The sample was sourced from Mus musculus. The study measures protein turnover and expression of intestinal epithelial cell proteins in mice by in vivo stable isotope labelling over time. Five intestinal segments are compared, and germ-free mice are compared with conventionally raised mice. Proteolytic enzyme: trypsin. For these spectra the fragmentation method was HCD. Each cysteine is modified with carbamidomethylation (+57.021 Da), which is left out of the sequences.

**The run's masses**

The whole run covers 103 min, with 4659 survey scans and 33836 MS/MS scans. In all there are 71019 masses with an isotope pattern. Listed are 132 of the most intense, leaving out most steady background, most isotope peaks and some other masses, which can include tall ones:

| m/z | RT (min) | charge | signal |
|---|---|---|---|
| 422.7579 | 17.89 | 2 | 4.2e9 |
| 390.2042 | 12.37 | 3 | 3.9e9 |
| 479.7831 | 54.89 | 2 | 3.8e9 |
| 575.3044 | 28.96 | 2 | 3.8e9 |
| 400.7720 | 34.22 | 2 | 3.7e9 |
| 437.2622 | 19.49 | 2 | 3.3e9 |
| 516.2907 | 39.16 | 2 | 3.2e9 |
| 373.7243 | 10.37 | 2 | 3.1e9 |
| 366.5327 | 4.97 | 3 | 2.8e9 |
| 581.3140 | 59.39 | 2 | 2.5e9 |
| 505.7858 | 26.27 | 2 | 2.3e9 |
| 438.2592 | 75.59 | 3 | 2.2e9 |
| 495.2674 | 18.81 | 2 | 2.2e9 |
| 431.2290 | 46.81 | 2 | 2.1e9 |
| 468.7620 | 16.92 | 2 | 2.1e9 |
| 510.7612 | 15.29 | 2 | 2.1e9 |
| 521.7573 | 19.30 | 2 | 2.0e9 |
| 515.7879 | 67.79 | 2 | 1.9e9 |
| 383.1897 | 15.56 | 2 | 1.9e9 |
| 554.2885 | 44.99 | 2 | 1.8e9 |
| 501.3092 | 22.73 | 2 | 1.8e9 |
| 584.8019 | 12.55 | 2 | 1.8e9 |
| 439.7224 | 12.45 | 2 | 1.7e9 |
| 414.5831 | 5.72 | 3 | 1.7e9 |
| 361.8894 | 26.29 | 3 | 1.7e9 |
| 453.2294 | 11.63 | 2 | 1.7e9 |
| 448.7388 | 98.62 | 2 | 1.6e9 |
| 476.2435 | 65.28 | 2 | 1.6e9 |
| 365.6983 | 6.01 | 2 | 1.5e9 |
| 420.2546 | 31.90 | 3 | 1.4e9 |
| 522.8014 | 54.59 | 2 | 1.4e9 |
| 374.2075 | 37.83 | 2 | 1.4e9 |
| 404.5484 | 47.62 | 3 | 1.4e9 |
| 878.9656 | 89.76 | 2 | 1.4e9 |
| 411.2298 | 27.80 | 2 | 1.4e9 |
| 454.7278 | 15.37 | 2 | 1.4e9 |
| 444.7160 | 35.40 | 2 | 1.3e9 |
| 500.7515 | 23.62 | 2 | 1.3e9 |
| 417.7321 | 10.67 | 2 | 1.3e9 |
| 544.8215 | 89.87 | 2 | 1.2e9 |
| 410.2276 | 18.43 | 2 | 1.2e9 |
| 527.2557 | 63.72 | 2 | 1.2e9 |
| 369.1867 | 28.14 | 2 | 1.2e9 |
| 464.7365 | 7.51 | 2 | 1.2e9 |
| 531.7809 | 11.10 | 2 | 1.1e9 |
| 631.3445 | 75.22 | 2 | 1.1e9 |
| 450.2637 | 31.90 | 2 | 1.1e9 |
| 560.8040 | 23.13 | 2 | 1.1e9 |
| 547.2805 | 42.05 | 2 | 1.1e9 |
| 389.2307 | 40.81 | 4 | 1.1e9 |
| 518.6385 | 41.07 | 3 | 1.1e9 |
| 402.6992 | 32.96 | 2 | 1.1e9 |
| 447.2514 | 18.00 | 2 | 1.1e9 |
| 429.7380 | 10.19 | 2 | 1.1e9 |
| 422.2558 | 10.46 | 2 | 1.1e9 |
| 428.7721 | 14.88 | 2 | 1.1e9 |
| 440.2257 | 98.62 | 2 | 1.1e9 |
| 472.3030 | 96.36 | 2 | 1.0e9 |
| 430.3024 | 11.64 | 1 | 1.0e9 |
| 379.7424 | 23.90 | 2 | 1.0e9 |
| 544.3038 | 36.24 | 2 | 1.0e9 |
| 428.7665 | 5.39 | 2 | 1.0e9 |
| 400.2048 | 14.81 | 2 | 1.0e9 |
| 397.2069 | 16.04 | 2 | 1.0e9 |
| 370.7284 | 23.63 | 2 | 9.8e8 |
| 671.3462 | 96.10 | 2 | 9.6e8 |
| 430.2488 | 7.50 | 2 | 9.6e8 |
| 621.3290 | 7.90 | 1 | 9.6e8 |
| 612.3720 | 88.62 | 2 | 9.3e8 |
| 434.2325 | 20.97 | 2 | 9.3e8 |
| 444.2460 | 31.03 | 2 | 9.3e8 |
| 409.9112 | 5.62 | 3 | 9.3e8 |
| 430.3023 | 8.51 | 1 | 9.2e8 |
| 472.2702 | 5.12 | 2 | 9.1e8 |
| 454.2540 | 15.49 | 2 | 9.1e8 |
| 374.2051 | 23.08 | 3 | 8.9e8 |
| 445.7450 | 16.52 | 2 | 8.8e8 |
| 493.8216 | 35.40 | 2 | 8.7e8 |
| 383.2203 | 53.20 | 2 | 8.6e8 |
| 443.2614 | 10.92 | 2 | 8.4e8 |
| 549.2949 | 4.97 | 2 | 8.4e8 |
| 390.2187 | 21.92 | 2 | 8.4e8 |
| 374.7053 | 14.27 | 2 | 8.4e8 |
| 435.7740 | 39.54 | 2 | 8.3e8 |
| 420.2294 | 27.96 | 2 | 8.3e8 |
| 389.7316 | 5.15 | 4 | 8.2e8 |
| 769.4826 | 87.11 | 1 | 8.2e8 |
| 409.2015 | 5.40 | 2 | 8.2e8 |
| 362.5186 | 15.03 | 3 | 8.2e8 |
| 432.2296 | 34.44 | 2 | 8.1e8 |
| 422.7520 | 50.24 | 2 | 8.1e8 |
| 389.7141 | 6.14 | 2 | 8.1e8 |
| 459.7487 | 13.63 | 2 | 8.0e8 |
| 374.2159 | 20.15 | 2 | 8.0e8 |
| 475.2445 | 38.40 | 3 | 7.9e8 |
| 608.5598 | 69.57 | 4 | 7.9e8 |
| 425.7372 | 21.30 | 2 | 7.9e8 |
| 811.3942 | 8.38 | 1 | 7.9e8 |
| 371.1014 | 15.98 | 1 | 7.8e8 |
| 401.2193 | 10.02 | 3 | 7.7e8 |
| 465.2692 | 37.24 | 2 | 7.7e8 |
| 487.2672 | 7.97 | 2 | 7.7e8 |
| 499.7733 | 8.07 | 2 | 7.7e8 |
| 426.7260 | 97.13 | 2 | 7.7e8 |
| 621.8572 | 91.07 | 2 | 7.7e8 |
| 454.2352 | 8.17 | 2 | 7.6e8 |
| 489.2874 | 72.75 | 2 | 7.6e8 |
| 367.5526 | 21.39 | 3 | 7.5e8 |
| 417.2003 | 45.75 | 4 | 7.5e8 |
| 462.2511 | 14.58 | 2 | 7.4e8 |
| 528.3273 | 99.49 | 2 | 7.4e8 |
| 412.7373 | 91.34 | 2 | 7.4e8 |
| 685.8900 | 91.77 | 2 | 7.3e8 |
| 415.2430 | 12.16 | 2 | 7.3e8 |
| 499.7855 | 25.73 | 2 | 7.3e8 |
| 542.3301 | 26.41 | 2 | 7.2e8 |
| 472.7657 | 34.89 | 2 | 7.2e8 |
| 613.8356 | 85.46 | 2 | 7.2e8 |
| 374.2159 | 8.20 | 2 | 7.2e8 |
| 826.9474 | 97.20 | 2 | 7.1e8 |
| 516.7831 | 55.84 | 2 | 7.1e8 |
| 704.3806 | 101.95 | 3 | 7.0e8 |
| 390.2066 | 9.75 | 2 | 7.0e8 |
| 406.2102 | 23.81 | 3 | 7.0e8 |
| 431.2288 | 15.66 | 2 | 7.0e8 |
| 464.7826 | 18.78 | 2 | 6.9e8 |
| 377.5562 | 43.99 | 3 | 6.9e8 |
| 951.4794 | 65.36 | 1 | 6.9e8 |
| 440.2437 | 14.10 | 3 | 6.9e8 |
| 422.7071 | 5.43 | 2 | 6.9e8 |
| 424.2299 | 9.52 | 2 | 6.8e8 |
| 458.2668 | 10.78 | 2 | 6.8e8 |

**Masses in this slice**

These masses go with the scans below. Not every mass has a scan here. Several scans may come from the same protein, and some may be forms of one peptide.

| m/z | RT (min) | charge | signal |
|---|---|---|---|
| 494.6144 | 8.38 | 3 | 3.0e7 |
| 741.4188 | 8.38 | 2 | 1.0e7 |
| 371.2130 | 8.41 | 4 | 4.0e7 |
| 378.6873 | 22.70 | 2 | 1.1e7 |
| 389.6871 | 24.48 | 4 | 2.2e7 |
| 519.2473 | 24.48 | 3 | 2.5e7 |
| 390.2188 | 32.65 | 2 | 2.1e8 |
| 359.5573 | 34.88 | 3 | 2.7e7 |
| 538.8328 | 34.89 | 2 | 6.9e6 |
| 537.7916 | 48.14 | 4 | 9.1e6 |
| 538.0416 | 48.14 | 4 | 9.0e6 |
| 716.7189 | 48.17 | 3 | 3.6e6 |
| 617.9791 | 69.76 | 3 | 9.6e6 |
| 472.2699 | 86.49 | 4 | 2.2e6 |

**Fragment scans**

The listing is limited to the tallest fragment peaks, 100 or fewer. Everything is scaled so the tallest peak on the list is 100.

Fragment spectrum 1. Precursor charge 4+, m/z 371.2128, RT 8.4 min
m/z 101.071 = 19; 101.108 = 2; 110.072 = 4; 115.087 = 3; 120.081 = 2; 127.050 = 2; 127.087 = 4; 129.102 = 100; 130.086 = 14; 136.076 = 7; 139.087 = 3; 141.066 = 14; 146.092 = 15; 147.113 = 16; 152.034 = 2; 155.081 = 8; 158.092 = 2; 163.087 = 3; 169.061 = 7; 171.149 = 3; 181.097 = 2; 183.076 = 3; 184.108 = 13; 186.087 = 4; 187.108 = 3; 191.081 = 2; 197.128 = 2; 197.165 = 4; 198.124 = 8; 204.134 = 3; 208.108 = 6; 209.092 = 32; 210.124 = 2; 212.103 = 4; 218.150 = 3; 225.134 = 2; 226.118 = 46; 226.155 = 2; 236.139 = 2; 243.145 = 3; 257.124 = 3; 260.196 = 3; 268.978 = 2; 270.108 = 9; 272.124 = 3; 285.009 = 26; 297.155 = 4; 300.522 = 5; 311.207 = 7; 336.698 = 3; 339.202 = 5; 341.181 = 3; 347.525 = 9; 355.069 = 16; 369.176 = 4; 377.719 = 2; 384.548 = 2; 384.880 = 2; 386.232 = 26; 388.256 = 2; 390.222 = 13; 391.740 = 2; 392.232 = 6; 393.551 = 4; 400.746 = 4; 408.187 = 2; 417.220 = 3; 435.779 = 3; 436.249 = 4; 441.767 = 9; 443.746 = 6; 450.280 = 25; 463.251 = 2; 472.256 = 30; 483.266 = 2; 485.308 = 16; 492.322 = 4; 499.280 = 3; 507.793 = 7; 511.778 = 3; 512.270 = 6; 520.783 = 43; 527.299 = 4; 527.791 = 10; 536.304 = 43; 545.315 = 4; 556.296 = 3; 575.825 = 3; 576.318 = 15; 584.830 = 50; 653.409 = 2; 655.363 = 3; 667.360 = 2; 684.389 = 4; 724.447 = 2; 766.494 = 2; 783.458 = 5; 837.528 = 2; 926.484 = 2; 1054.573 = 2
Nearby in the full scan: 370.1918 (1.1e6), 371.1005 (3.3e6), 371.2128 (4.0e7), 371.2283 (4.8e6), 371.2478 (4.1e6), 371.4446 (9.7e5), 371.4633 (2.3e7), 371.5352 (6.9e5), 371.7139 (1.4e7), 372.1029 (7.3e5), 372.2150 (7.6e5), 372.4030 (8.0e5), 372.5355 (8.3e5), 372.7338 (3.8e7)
Rank 1: ANKPGDVVRARNGK
Assignment confidence: high, 99%
Source protein: Cytosol aminopeptidase (Lap3, Q9CPY7)
Matched peaks: imm K 101.108, y1-H2O 129.102, y1-NH3 130.086, y1 147.113, a2 158.092, b2-NH3 169.061, b2 186.087, y2-NH3 187.108, y2 204.134, b5-NH3++ 226.118, int(PGD) 270.108, int(GDV) 272.124, b3-NH3 297.155, y8+++ 300.522, int(PGDV) 369.176, y11+++ 390.222, y7-NH3++ 392.232, y7++ 400.746, y8-NH3++ 441.767, y8++ 450.280, y9-NH3++ 499.280, y9++ 507.793, y10-H2O++ 527.299, y10-NH3++ 527.791, y10++ 536.304, y5 545.315, y11-H2O++ 575.825, y11-NH3++ 576.318, y11++ 584.830, y6-NH3 684.389, y7-NH3 783.458, y10-NH3 1054.573

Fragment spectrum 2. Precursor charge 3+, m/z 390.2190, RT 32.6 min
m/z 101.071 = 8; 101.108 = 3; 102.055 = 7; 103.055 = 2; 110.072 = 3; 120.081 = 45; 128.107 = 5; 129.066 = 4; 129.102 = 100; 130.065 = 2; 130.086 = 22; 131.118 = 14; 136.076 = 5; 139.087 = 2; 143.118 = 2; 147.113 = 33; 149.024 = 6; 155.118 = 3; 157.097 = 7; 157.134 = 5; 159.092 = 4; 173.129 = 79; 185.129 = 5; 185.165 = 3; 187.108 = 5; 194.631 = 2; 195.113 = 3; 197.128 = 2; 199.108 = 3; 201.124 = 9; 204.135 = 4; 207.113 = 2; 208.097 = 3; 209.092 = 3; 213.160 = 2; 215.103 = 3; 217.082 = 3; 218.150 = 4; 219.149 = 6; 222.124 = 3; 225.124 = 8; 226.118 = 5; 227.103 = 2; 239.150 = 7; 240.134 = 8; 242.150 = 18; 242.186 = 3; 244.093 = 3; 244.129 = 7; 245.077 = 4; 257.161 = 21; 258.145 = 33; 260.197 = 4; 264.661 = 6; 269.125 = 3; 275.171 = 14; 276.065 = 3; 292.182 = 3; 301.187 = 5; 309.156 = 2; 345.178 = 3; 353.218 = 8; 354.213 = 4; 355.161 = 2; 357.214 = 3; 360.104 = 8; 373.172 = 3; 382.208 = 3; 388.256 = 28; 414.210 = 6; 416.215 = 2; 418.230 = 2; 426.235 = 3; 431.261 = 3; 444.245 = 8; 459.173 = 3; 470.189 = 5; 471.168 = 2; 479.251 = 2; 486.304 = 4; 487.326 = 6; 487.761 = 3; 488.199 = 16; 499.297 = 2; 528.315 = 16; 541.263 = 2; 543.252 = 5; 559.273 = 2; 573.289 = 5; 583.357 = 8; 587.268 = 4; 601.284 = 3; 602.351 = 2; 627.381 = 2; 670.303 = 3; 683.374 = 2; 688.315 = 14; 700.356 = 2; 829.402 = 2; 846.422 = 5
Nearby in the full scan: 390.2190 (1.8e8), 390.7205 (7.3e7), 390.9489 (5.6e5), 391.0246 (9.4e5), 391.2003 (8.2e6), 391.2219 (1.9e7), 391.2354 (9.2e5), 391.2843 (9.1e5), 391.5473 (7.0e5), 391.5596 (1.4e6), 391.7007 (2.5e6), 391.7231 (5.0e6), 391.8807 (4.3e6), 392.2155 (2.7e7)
Rank 1: no confident match

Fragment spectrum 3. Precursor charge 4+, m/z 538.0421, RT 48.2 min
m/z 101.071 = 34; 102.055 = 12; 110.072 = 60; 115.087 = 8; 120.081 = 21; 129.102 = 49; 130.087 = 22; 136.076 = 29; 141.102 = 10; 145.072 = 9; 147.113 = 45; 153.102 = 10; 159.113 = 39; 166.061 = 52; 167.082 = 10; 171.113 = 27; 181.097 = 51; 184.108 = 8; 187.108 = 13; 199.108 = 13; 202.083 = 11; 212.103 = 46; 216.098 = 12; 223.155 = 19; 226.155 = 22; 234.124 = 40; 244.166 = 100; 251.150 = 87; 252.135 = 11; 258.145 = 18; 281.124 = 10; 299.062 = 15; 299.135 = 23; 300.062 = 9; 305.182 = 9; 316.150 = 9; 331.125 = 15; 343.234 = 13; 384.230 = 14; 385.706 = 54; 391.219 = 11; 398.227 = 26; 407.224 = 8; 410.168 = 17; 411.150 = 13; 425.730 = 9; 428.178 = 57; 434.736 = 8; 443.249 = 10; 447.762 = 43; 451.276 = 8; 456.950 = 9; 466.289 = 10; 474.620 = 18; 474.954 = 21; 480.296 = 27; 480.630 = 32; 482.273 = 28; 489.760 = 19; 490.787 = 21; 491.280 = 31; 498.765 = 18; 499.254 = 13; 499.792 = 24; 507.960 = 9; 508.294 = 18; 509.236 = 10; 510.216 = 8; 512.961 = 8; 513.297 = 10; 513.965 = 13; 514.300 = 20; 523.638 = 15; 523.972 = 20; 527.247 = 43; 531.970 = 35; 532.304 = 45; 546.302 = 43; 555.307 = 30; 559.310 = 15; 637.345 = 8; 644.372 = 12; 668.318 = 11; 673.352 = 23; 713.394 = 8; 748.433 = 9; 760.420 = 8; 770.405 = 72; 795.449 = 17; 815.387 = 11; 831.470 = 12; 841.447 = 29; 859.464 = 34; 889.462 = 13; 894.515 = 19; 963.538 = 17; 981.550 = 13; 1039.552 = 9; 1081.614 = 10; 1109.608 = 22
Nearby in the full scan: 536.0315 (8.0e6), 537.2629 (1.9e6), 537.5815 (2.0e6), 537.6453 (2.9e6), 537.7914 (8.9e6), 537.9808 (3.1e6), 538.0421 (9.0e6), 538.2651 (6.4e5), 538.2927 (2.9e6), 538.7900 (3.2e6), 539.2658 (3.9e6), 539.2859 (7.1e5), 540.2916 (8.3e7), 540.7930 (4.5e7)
Rank 1: IHSTRSLVSQPTAPNSEVPK via the M+1 peak
Assignment confidence: high, 99%
Source protein: FERM, ARHGEF and pleckstrin domain-containing protein 1 (Farp1, F8VPU2)
Matched peaks: imm Q 101.071, imm E 102.055, imm H 110.072, y1-H2O 129.102, y1-NH3 130.087, y1 147.113, a2 223.155, y2-H2O 226.155, y2 244.166, b2 251.150, int(PNS-H2O) 281.124, int(PNS) 299.135, int(SEV) 316.150, int(NSE) 331.125, y3 343.234, y7++ 385.706, b7++ 398.227, int(PNSE) 428.178, b8++ 447.762, b9-H2O++ 482.273, b9++ 491.280, int(PNSEV) 527.247, b10-H2O++ 546.302, b10++ 555.307, y5 559.310, y6 673.352, y7 770.405, b7 795.449, y8 841.447, b8 894.515, b9-H2O 963.538, b9 981.550, y10 1039.552, a10 1081.614, b10 1109.608

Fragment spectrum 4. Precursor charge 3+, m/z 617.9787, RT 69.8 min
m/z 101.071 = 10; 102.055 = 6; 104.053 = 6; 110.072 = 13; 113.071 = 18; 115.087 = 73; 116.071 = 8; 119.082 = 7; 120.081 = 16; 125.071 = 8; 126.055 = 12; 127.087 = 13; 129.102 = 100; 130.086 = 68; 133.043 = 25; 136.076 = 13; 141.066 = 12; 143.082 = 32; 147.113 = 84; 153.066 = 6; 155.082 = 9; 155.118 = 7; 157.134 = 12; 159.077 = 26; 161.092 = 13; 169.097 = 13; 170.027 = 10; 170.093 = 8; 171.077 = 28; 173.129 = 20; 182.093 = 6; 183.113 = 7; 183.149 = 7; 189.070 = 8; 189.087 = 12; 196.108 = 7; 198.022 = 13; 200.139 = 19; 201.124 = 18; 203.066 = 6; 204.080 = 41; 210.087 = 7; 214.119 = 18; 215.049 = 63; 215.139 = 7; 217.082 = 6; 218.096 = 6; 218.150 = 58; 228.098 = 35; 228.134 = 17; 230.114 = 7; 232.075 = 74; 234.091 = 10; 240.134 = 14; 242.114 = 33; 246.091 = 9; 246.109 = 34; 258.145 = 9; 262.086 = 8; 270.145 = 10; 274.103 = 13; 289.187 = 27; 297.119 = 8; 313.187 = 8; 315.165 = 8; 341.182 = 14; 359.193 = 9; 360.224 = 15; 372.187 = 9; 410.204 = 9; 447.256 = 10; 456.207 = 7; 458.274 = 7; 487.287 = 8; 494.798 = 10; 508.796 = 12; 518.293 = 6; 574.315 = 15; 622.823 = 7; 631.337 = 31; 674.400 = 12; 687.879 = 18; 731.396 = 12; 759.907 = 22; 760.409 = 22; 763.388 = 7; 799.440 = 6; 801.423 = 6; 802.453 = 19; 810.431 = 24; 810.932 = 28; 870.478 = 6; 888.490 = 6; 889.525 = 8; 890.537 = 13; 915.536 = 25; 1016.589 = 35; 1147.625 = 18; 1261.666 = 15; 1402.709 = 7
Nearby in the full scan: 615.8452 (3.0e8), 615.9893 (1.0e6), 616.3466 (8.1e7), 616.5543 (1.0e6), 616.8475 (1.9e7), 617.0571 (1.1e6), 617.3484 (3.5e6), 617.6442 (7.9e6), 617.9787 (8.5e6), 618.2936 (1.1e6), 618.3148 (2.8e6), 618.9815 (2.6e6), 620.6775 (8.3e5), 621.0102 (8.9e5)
Rank 1: ACTGSLNMTLQRASAAAK via the M+1 peak
Assignment confidence: high, 99%
Source protein: PDZ and LIM domain protein 5 (Pdlim5, Q8CI51)
Matched peaks: imm Q 101.071, imm M 104.053, y1-H2O 129.102, y1-NH3 130.086, imm C(cam) 133.043, y1 147.113, y2-H2O 200.139, y2-NH3 201.124, a2 204.080, int(AAA) 214.119, y2 218.150, int(TGS-H2O) 228.098, int(ASA) 230.114, b2 232.075, int(GSL-H2O) 240.134, int(TGS) 246.109, int(GSL) 258.145, y3 289.187, int(SLN) 315.165, int(TGSL) 359.193, y4 360.224, int(GSLN) 372.187, y5 447.256, y9++ 458.274, y10++ 508.796, y6 518.293, y11++ 574.315, y12-NH3++ 622.823, y12++ 631.337, y7 674.400, y13++ 687.879, y14++ 731.396, y15++ 759.907, y15++ 13C 760.409, y16-H2O++ 801.423, y8 802.453, y16++ 810.431, y16++ 13C 810.932, y9 915.536, y10 1016.589, y11 1147.625, y12 1261.666

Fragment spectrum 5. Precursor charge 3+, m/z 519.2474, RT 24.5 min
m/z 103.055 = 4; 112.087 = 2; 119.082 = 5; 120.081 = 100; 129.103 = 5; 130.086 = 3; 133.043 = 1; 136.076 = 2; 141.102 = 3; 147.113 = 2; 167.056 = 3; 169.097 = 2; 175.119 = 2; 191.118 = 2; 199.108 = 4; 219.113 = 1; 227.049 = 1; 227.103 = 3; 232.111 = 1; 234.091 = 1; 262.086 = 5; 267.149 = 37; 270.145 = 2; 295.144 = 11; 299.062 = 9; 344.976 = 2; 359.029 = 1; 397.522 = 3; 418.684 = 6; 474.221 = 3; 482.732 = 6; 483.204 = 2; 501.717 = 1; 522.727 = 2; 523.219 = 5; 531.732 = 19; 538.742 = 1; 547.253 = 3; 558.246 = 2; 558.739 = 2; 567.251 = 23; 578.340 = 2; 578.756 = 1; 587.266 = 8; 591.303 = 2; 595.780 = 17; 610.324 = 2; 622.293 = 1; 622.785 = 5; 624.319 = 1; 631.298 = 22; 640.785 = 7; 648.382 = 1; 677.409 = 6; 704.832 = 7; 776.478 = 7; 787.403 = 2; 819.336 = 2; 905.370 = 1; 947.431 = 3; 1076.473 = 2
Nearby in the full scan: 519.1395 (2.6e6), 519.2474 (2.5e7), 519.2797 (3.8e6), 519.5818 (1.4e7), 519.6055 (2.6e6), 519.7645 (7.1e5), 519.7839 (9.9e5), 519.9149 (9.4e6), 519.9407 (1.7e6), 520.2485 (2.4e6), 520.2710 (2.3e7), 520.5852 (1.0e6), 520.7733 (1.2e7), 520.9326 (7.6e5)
Rank 1: FFAPECGRCQRK
Assignment confidence: high, 99%
Source protein: PDZ and LIM domain protein 5 (Pdlim5, Q8CI51)
Matched peaks: imm R-NH3 112.087, imm F 120.081, y1-H2O 129.103, y1-NH3 130.086, imm C(cam) 133.043, int(AP-CO) 141.102, y1 147.113, int(AP) 169.097, int(FA-CO) 191.118, int(PE-CO) 199.108, int(FA) 219.113, int(PE) 227.103, a2 267.149, b2 295.144, y9+++ 397.522, y7++ 482.732, y8-NH3++ 538.742, y8++ 547.253, y9-NH3++ 587.266, y4 591.303, y9++ 595.780, y10-H2O++ 622.293, y10-NH3++ 622.785, y10++ 631.298, y11++ 704.832, y6-NH3 787.403, y8-NH3 1076.473

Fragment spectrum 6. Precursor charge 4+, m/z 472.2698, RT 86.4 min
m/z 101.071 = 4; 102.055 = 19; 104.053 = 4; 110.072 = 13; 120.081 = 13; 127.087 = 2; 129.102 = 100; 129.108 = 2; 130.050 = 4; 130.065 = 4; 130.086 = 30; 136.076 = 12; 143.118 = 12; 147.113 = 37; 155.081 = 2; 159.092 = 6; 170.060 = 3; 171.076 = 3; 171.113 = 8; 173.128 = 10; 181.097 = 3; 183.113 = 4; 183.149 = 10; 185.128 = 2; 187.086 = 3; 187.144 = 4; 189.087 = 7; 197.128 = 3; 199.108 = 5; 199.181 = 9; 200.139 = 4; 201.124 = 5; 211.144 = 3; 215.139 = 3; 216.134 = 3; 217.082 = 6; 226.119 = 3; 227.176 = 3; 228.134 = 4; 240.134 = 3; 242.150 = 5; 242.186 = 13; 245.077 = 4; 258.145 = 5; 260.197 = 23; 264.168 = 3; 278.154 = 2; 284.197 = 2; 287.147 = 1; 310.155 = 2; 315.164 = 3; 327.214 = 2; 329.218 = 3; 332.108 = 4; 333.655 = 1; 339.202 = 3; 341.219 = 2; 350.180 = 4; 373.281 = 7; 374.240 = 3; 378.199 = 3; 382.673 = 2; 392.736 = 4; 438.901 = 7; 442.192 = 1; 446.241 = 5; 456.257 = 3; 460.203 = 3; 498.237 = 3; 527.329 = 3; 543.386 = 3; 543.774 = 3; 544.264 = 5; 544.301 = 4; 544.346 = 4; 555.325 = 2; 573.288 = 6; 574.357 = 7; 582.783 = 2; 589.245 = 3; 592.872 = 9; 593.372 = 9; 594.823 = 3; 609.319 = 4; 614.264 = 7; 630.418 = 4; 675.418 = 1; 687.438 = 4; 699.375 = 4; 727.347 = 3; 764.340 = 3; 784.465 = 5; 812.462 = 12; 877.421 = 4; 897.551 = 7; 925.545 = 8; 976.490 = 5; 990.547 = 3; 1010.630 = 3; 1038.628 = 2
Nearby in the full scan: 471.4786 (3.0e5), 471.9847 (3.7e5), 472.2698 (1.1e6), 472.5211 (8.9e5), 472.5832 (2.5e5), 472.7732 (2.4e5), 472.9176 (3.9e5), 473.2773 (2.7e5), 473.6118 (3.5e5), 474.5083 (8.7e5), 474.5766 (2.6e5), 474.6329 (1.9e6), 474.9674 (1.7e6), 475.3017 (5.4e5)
Rank 1: LKSEDEPTRSLSGLILK
Assignment confidence: high, 99%
Source protein: Transportin-1 (Tnpo1, Q8BFY9) (or a close relative)
Matched peaks: imm E 102.055, y1-H2O 129.102, y1-NH3 130.086, y1 147.113, y3++ 187.144, int(LSG-H2O) 240.134, b2 242.186, int(LSG) 258.145, y2 260.197, int(GLI) 284.197, b5++ 287.147, b3 329.218, int(SED) 332.108, y3 373.281, int(KSED) 460.203, y5 543.386, y10++ 544.346, int(PTRSL) 555.325, b5 573.288, y11++ 592.872, y11++ 13C 593.372, y6 630.418
Likely interfering peptide: TPIQVLHEYGMK/3 at m/z 472.58, with b2 199.108, y2 278.154, y4 498.237, y6 764.340, y7 877.421, y8 976.490

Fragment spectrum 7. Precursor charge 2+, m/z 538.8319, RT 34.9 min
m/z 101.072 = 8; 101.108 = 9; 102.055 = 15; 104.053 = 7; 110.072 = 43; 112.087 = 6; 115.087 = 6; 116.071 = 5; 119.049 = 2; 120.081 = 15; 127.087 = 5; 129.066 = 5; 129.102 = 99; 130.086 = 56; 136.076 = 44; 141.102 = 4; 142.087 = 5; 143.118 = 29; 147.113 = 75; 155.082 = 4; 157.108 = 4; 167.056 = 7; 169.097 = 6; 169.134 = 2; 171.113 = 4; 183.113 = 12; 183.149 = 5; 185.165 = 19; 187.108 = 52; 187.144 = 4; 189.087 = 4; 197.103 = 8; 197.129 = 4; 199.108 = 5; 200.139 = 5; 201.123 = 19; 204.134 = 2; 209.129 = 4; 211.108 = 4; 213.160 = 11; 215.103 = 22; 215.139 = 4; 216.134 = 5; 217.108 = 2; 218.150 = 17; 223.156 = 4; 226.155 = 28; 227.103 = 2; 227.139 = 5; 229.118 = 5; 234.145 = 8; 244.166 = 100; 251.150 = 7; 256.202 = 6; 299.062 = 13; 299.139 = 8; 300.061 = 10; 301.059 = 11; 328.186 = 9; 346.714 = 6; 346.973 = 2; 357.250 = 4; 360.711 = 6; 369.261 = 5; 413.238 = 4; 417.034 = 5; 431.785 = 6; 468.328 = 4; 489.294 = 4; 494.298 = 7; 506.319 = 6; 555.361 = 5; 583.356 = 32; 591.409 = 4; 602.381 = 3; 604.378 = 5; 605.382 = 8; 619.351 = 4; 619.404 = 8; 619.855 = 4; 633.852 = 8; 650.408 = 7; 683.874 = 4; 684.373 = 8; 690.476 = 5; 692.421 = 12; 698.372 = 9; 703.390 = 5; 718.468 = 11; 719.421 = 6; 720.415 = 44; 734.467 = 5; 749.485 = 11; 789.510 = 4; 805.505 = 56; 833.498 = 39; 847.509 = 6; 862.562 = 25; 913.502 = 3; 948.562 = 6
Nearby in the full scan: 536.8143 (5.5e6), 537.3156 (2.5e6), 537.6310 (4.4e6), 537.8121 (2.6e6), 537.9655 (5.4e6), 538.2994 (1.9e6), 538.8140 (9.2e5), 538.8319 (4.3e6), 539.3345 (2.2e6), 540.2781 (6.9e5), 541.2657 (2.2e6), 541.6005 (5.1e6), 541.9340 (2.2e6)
Rank 1: DVLVRHLPK
Assignment confidence: high, 99%
Source protein: Transportin-1 (Tnpo1, Q8BFY9)
Matched peaks: imm K 101.108, imm H 110.072, imm R-NH3 112.087, y1-H2O 129.102, y1-NH3 130.086, y1 147.113, int(VL-CO) 185.165, a2 187.108, int(VL) 213.160, b2 215.103, int(HL-CO) 223.156, y2-H2O 226.155, y2-NH3 227.139, y2 244.166, int(HL) 251.150, b3 328.186, y3 357.250, b6++ 360.711, int(LVR) 369.261, y7++ 431.785, int(VLVR) 468.328, int(LVRH) 506.319, a5 555.361, b5 583.356, y5 650.408, a6 692.421, b6-NH3 703.390, b6 720.415, y6 749.485, a7 805.505, b7 833.498, y7 862.562

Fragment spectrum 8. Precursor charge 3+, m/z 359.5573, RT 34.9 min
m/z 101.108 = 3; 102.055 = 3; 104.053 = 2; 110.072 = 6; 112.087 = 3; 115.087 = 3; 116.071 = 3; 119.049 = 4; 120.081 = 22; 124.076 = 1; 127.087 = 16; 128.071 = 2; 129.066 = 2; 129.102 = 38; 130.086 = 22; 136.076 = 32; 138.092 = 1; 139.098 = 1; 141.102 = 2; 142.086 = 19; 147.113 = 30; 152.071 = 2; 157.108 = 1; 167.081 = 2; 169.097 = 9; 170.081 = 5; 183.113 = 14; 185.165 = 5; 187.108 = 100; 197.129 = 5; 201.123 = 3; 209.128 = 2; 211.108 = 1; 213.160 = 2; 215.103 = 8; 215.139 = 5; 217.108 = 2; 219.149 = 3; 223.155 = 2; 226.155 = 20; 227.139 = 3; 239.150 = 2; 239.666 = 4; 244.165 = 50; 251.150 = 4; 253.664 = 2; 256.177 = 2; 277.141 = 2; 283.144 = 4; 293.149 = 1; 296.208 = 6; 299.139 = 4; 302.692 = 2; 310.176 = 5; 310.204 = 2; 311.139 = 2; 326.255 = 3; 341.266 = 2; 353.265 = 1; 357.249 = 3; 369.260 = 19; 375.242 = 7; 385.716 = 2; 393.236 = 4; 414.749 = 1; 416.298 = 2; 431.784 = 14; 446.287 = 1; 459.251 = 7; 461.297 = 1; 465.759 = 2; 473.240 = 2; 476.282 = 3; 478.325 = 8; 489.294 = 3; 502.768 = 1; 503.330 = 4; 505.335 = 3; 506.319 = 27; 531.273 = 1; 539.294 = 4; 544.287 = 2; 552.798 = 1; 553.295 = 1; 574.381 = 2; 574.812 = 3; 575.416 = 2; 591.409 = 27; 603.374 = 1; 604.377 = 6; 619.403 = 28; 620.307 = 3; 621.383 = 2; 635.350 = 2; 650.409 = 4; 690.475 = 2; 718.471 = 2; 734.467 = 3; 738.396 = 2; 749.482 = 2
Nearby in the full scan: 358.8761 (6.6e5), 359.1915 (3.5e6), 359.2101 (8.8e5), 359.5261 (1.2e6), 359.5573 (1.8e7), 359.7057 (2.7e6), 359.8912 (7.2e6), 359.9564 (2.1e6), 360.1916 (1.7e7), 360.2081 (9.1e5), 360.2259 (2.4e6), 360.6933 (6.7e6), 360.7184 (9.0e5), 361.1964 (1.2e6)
The same neutral mass as scan 7, at another charge and at about the same time. Recurring here: scan 7's b2, y1, y2, y3, y5, y6 and y7++.
Rank 1: DVLVRHLPK
Assignment confidence: high, 99%
Source protein: Transportin-1 (Tnpo1, Q8BFY9)
Matched peaks: imm K 101.108, imm H 110.072, imm R-NH3 112.087, y1-H2O 129.102, y1-NH3 130.086, y1 147.113, a2 187.108, b2 215.103, y2-H2O 226.155, y2-NH3 227.139, y2 244.165, b3-H2O 310.176, y3 357.249, int(LVR) 369.260, y6++ 375.242, int(VRH) 393.236, y7++ 431.784, int(LVRH) 506.319, y5 650.409, y6 749.482

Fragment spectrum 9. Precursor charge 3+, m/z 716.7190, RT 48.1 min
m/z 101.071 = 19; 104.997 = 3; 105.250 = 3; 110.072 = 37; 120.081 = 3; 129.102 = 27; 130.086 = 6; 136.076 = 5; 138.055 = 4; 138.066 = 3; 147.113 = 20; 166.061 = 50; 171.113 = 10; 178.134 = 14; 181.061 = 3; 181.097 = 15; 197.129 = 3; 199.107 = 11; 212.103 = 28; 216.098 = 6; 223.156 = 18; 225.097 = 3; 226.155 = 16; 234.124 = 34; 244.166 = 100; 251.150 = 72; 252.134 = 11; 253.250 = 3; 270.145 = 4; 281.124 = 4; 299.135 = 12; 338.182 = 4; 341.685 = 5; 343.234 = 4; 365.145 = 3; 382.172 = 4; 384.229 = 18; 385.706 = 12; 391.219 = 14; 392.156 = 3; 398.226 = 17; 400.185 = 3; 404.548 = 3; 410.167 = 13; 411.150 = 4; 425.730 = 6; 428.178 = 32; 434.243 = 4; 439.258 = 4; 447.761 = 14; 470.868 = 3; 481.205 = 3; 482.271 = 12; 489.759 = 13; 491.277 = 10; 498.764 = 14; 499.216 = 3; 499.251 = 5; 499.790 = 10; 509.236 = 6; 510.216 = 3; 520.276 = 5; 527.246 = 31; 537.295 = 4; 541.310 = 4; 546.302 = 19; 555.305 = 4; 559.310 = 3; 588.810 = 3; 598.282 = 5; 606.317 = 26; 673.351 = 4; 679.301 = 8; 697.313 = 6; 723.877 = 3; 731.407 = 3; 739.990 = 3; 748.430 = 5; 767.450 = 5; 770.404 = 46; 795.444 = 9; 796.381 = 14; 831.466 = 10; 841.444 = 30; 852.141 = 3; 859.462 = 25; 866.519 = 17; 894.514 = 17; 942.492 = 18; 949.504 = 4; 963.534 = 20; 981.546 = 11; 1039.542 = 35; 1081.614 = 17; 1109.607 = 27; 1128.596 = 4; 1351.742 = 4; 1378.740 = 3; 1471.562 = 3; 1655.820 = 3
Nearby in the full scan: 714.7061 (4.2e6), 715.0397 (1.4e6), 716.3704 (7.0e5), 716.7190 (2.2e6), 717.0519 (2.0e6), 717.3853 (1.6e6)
Rank 1: IHSTRSLVSQPTAPNSEVPK
Assignment confidence: high, 99%
Source protein: FERM, ARHGEF and pleckstrin domain-containing protein 1 (Farp1, F8VPU2)
Matched peaks: imm Q 101.071, imm H 110.072, y1-H2O 129.102, y1-NH3 130.086, y1 147.113, int(PT-CO) 171.113, int(PT-H2O) 181.097, int(VP) 197.129, int(PT) 199.107, int(PN) 212.103, int(SQ) 216.098, a2 223.156, int(HS) 225.097, y2-H2O 226.155, y2 244.166, b2 251.150, int(PTA-H2O) 252.134, int(PTA) 270.145, int(PNS-H2O) 281.124, int(PNS) 299.135, b3 338.182, b6++ 341.685, y3 343.234, y7++ 385.706, b7++ 398.226, int(PNSE) 428.178, b8++ 447.761, b9-H2O++ 482.271, b9++ 491.277, y10++ 520.276, int(PNSEV) 527.246, b10-H2O++ 546.302, b10++ 555.305, y5 559.310, y6 673.351, a7 767.450, y7 770.404, b7 795.444, y8 841.444, a8 866.519, b8 894.514, y9 942.492, y18++ 949.504, b9-H2O 963.534, b9 981.546, y10 1039.542, a10 1081.614, b10 1109.607, b13 1378.740

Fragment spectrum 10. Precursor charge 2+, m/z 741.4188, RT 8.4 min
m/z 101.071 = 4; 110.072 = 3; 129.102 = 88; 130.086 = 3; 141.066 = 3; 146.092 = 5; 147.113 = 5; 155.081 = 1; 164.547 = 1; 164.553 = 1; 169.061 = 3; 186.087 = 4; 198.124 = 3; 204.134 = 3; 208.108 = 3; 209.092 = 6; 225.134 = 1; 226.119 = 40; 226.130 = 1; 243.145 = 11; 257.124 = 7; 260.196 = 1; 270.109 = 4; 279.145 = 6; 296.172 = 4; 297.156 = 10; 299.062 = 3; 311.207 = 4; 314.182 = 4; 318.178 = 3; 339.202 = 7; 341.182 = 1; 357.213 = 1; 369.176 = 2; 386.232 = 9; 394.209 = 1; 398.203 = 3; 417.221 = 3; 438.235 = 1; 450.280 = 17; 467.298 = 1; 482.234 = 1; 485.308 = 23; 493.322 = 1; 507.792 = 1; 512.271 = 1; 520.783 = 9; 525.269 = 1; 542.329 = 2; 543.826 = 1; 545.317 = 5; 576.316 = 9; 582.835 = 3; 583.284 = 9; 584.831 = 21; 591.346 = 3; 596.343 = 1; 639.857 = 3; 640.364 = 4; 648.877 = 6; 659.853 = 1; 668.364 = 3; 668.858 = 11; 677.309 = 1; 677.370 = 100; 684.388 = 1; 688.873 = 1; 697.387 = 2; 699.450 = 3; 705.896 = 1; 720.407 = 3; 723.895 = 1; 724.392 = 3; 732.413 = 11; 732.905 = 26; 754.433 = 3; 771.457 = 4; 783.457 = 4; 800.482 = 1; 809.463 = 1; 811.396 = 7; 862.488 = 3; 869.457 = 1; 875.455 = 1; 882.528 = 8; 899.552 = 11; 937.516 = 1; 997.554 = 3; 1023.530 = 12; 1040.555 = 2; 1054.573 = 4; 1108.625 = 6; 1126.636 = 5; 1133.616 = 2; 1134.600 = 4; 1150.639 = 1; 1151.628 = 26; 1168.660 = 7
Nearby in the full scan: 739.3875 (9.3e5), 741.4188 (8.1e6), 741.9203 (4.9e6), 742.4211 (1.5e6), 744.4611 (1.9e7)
The same neutral mass as scan 1, at another charge and at about the same time. Recurring here: scan 1's b2, y1, y2, y5, y8++, y9++ and y11++.
Rank 1: ANKPGDVVRARNGK
Assignment confidence: high, 99%
Source protein: Cytosol aminopeptidase (Lap3, Q9CPY7)
Matched peaks: y1-H2O 129.102, y1-NH3 130.086, y1 147.113, b2-NH3 169.061, b2 186.087, y2 204.134, int(PGD) 270.109, b3-H2O 296.172, b3-NH3 297.156, b3 314.182, y3 318.178, int(PGDV) 369.176, b4-NH3 394.209, int(KPGD) 398.203, y8++ 450.280, y9++ 507.792, y5 545.317, y11-NH3++ 576.316, b11++ 582.835, b6 583.284, y11++ 584.831, b12++ 639.857, y12-NH3++ 640.364, y12++ 648.877, b13-NH3++ 659.853, b13++ 668.364, y6-NH3 684.388, y13-NH3++ 697.387, y13++ 705.896, precursor-H2O++ 732.413, precursor-NH3++ 732.905, y7-NH3 783.457, y7 800.482, y8-NH3 882.528, y8 899.552, b9 937.516, y9-NH3 997.554, y10-NH3 1054.573, y11-H2O 1150.639, y11-NH3 1151.628, y11 1168.660

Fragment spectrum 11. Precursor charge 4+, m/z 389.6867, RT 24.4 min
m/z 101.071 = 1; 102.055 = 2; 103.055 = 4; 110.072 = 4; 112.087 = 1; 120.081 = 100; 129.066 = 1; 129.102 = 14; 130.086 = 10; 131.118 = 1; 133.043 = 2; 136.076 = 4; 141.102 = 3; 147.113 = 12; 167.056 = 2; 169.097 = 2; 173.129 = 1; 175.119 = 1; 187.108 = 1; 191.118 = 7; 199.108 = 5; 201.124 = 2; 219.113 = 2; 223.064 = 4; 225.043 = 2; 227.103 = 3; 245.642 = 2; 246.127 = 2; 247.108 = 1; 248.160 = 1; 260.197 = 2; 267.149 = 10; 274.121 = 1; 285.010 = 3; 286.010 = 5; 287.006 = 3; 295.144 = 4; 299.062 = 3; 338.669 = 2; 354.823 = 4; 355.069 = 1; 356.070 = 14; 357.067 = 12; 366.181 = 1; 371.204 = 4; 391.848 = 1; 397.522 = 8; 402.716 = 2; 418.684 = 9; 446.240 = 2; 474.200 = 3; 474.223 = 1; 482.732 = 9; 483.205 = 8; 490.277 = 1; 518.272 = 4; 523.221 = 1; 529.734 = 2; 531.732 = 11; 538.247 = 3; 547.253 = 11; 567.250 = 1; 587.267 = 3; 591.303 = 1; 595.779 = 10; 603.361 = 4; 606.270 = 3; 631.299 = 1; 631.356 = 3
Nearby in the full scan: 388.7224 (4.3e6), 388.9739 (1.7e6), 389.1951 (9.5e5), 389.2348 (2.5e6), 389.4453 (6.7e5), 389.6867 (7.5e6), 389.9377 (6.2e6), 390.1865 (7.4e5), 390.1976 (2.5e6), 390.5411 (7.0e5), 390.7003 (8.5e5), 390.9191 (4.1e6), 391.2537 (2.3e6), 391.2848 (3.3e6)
The same neutral mass as scan 5, in a different charge state and at about the same time. The peaks in common include scan 5's b2, y1, y4, y7++, y8++, y9++, y9+++ and y10++.
Rank 1: FFAPECGRCQRK
Assignment confidence: high, 99%
Source protein: PDZ and LIM domain protein 5 (Pdlim5, Q8CI51)
Matched peaks: imm Q 101.071, imm E 102.055, imm R-NH3 112.087, imm F 120.081, y1-H2O 129.102, y1-NH3 130.086, imm C(cam) 133.043, int(AP-CO) 141.102, y1 147.113, int(AP) 169.097, int(FA-CO) 191.118, int(PE-CO) 199.108, int(FA) 219.113, int(PE) 227.103, a2 267.149, b2 295.144, b3 366.181, y9+++ 397.522, y6++ 402.716, y7-NH3++ 474.223, y7++ 482.732, y8-H2O++ 538.247, y8++ 547.253, y9-NH3++ 587.267, y4 591.303, y9++ 595.779, y10++ 631.299

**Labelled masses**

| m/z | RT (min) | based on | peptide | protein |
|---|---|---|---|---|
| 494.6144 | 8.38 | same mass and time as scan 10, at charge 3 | ANKPGDVVRARNGK | Lap3 |
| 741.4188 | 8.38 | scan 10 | ANKPGDVVRARNGK | Lap3 |
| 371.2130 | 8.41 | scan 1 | ANKPGDVVRARNGK | Lap3 |
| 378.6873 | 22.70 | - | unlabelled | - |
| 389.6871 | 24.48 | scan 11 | FFAPECGRCQRK | Pdlim5 |
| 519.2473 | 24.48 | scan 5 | FFAPECGRCQRK | Pdlim5 |
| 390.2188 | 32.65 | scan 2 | unlabelled | - |
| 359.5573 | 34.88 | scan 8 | DVLVRHLPK | Tnpo1 |
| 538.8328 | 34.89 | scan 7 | DVLVRHLPK | Tnpo1 |
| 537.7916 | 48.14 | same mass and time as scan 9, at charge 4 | IHSTRSLVSQPTAPNSEVPK | Farp1 |
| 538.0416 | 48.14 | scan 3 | IHSTRSLVSQPTAPNSEVPK via the M+1 peak | Farp1 |
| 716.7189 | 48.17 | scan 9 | IHSTRSLVSQPTAPNSEVPK | Farp1 |
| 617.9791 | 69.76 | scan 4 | ACTGSLNMTLQRASAAAK via the M+1 peak | Pdlim5 |
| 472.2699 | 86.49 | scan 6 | LKSEDEPTRSLSGLILK | Tnpo1 (or a close relative) |

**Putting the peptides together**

- Scans 4, 5 and 11: 2 peptides of PDZ and LIM domain protein 5 (Pdlim5, Q8CI51). These scans cover residues 72-89 and 469-480 of its 591 residues.
- Scans 6, 7 and 8: 2 peptides of Transportin-1 (Tnpo1, Q8BFY9). These scans cover residues 65-81 and 299-307 of its 898 residues. 1 of the peptides could also come from a close relative.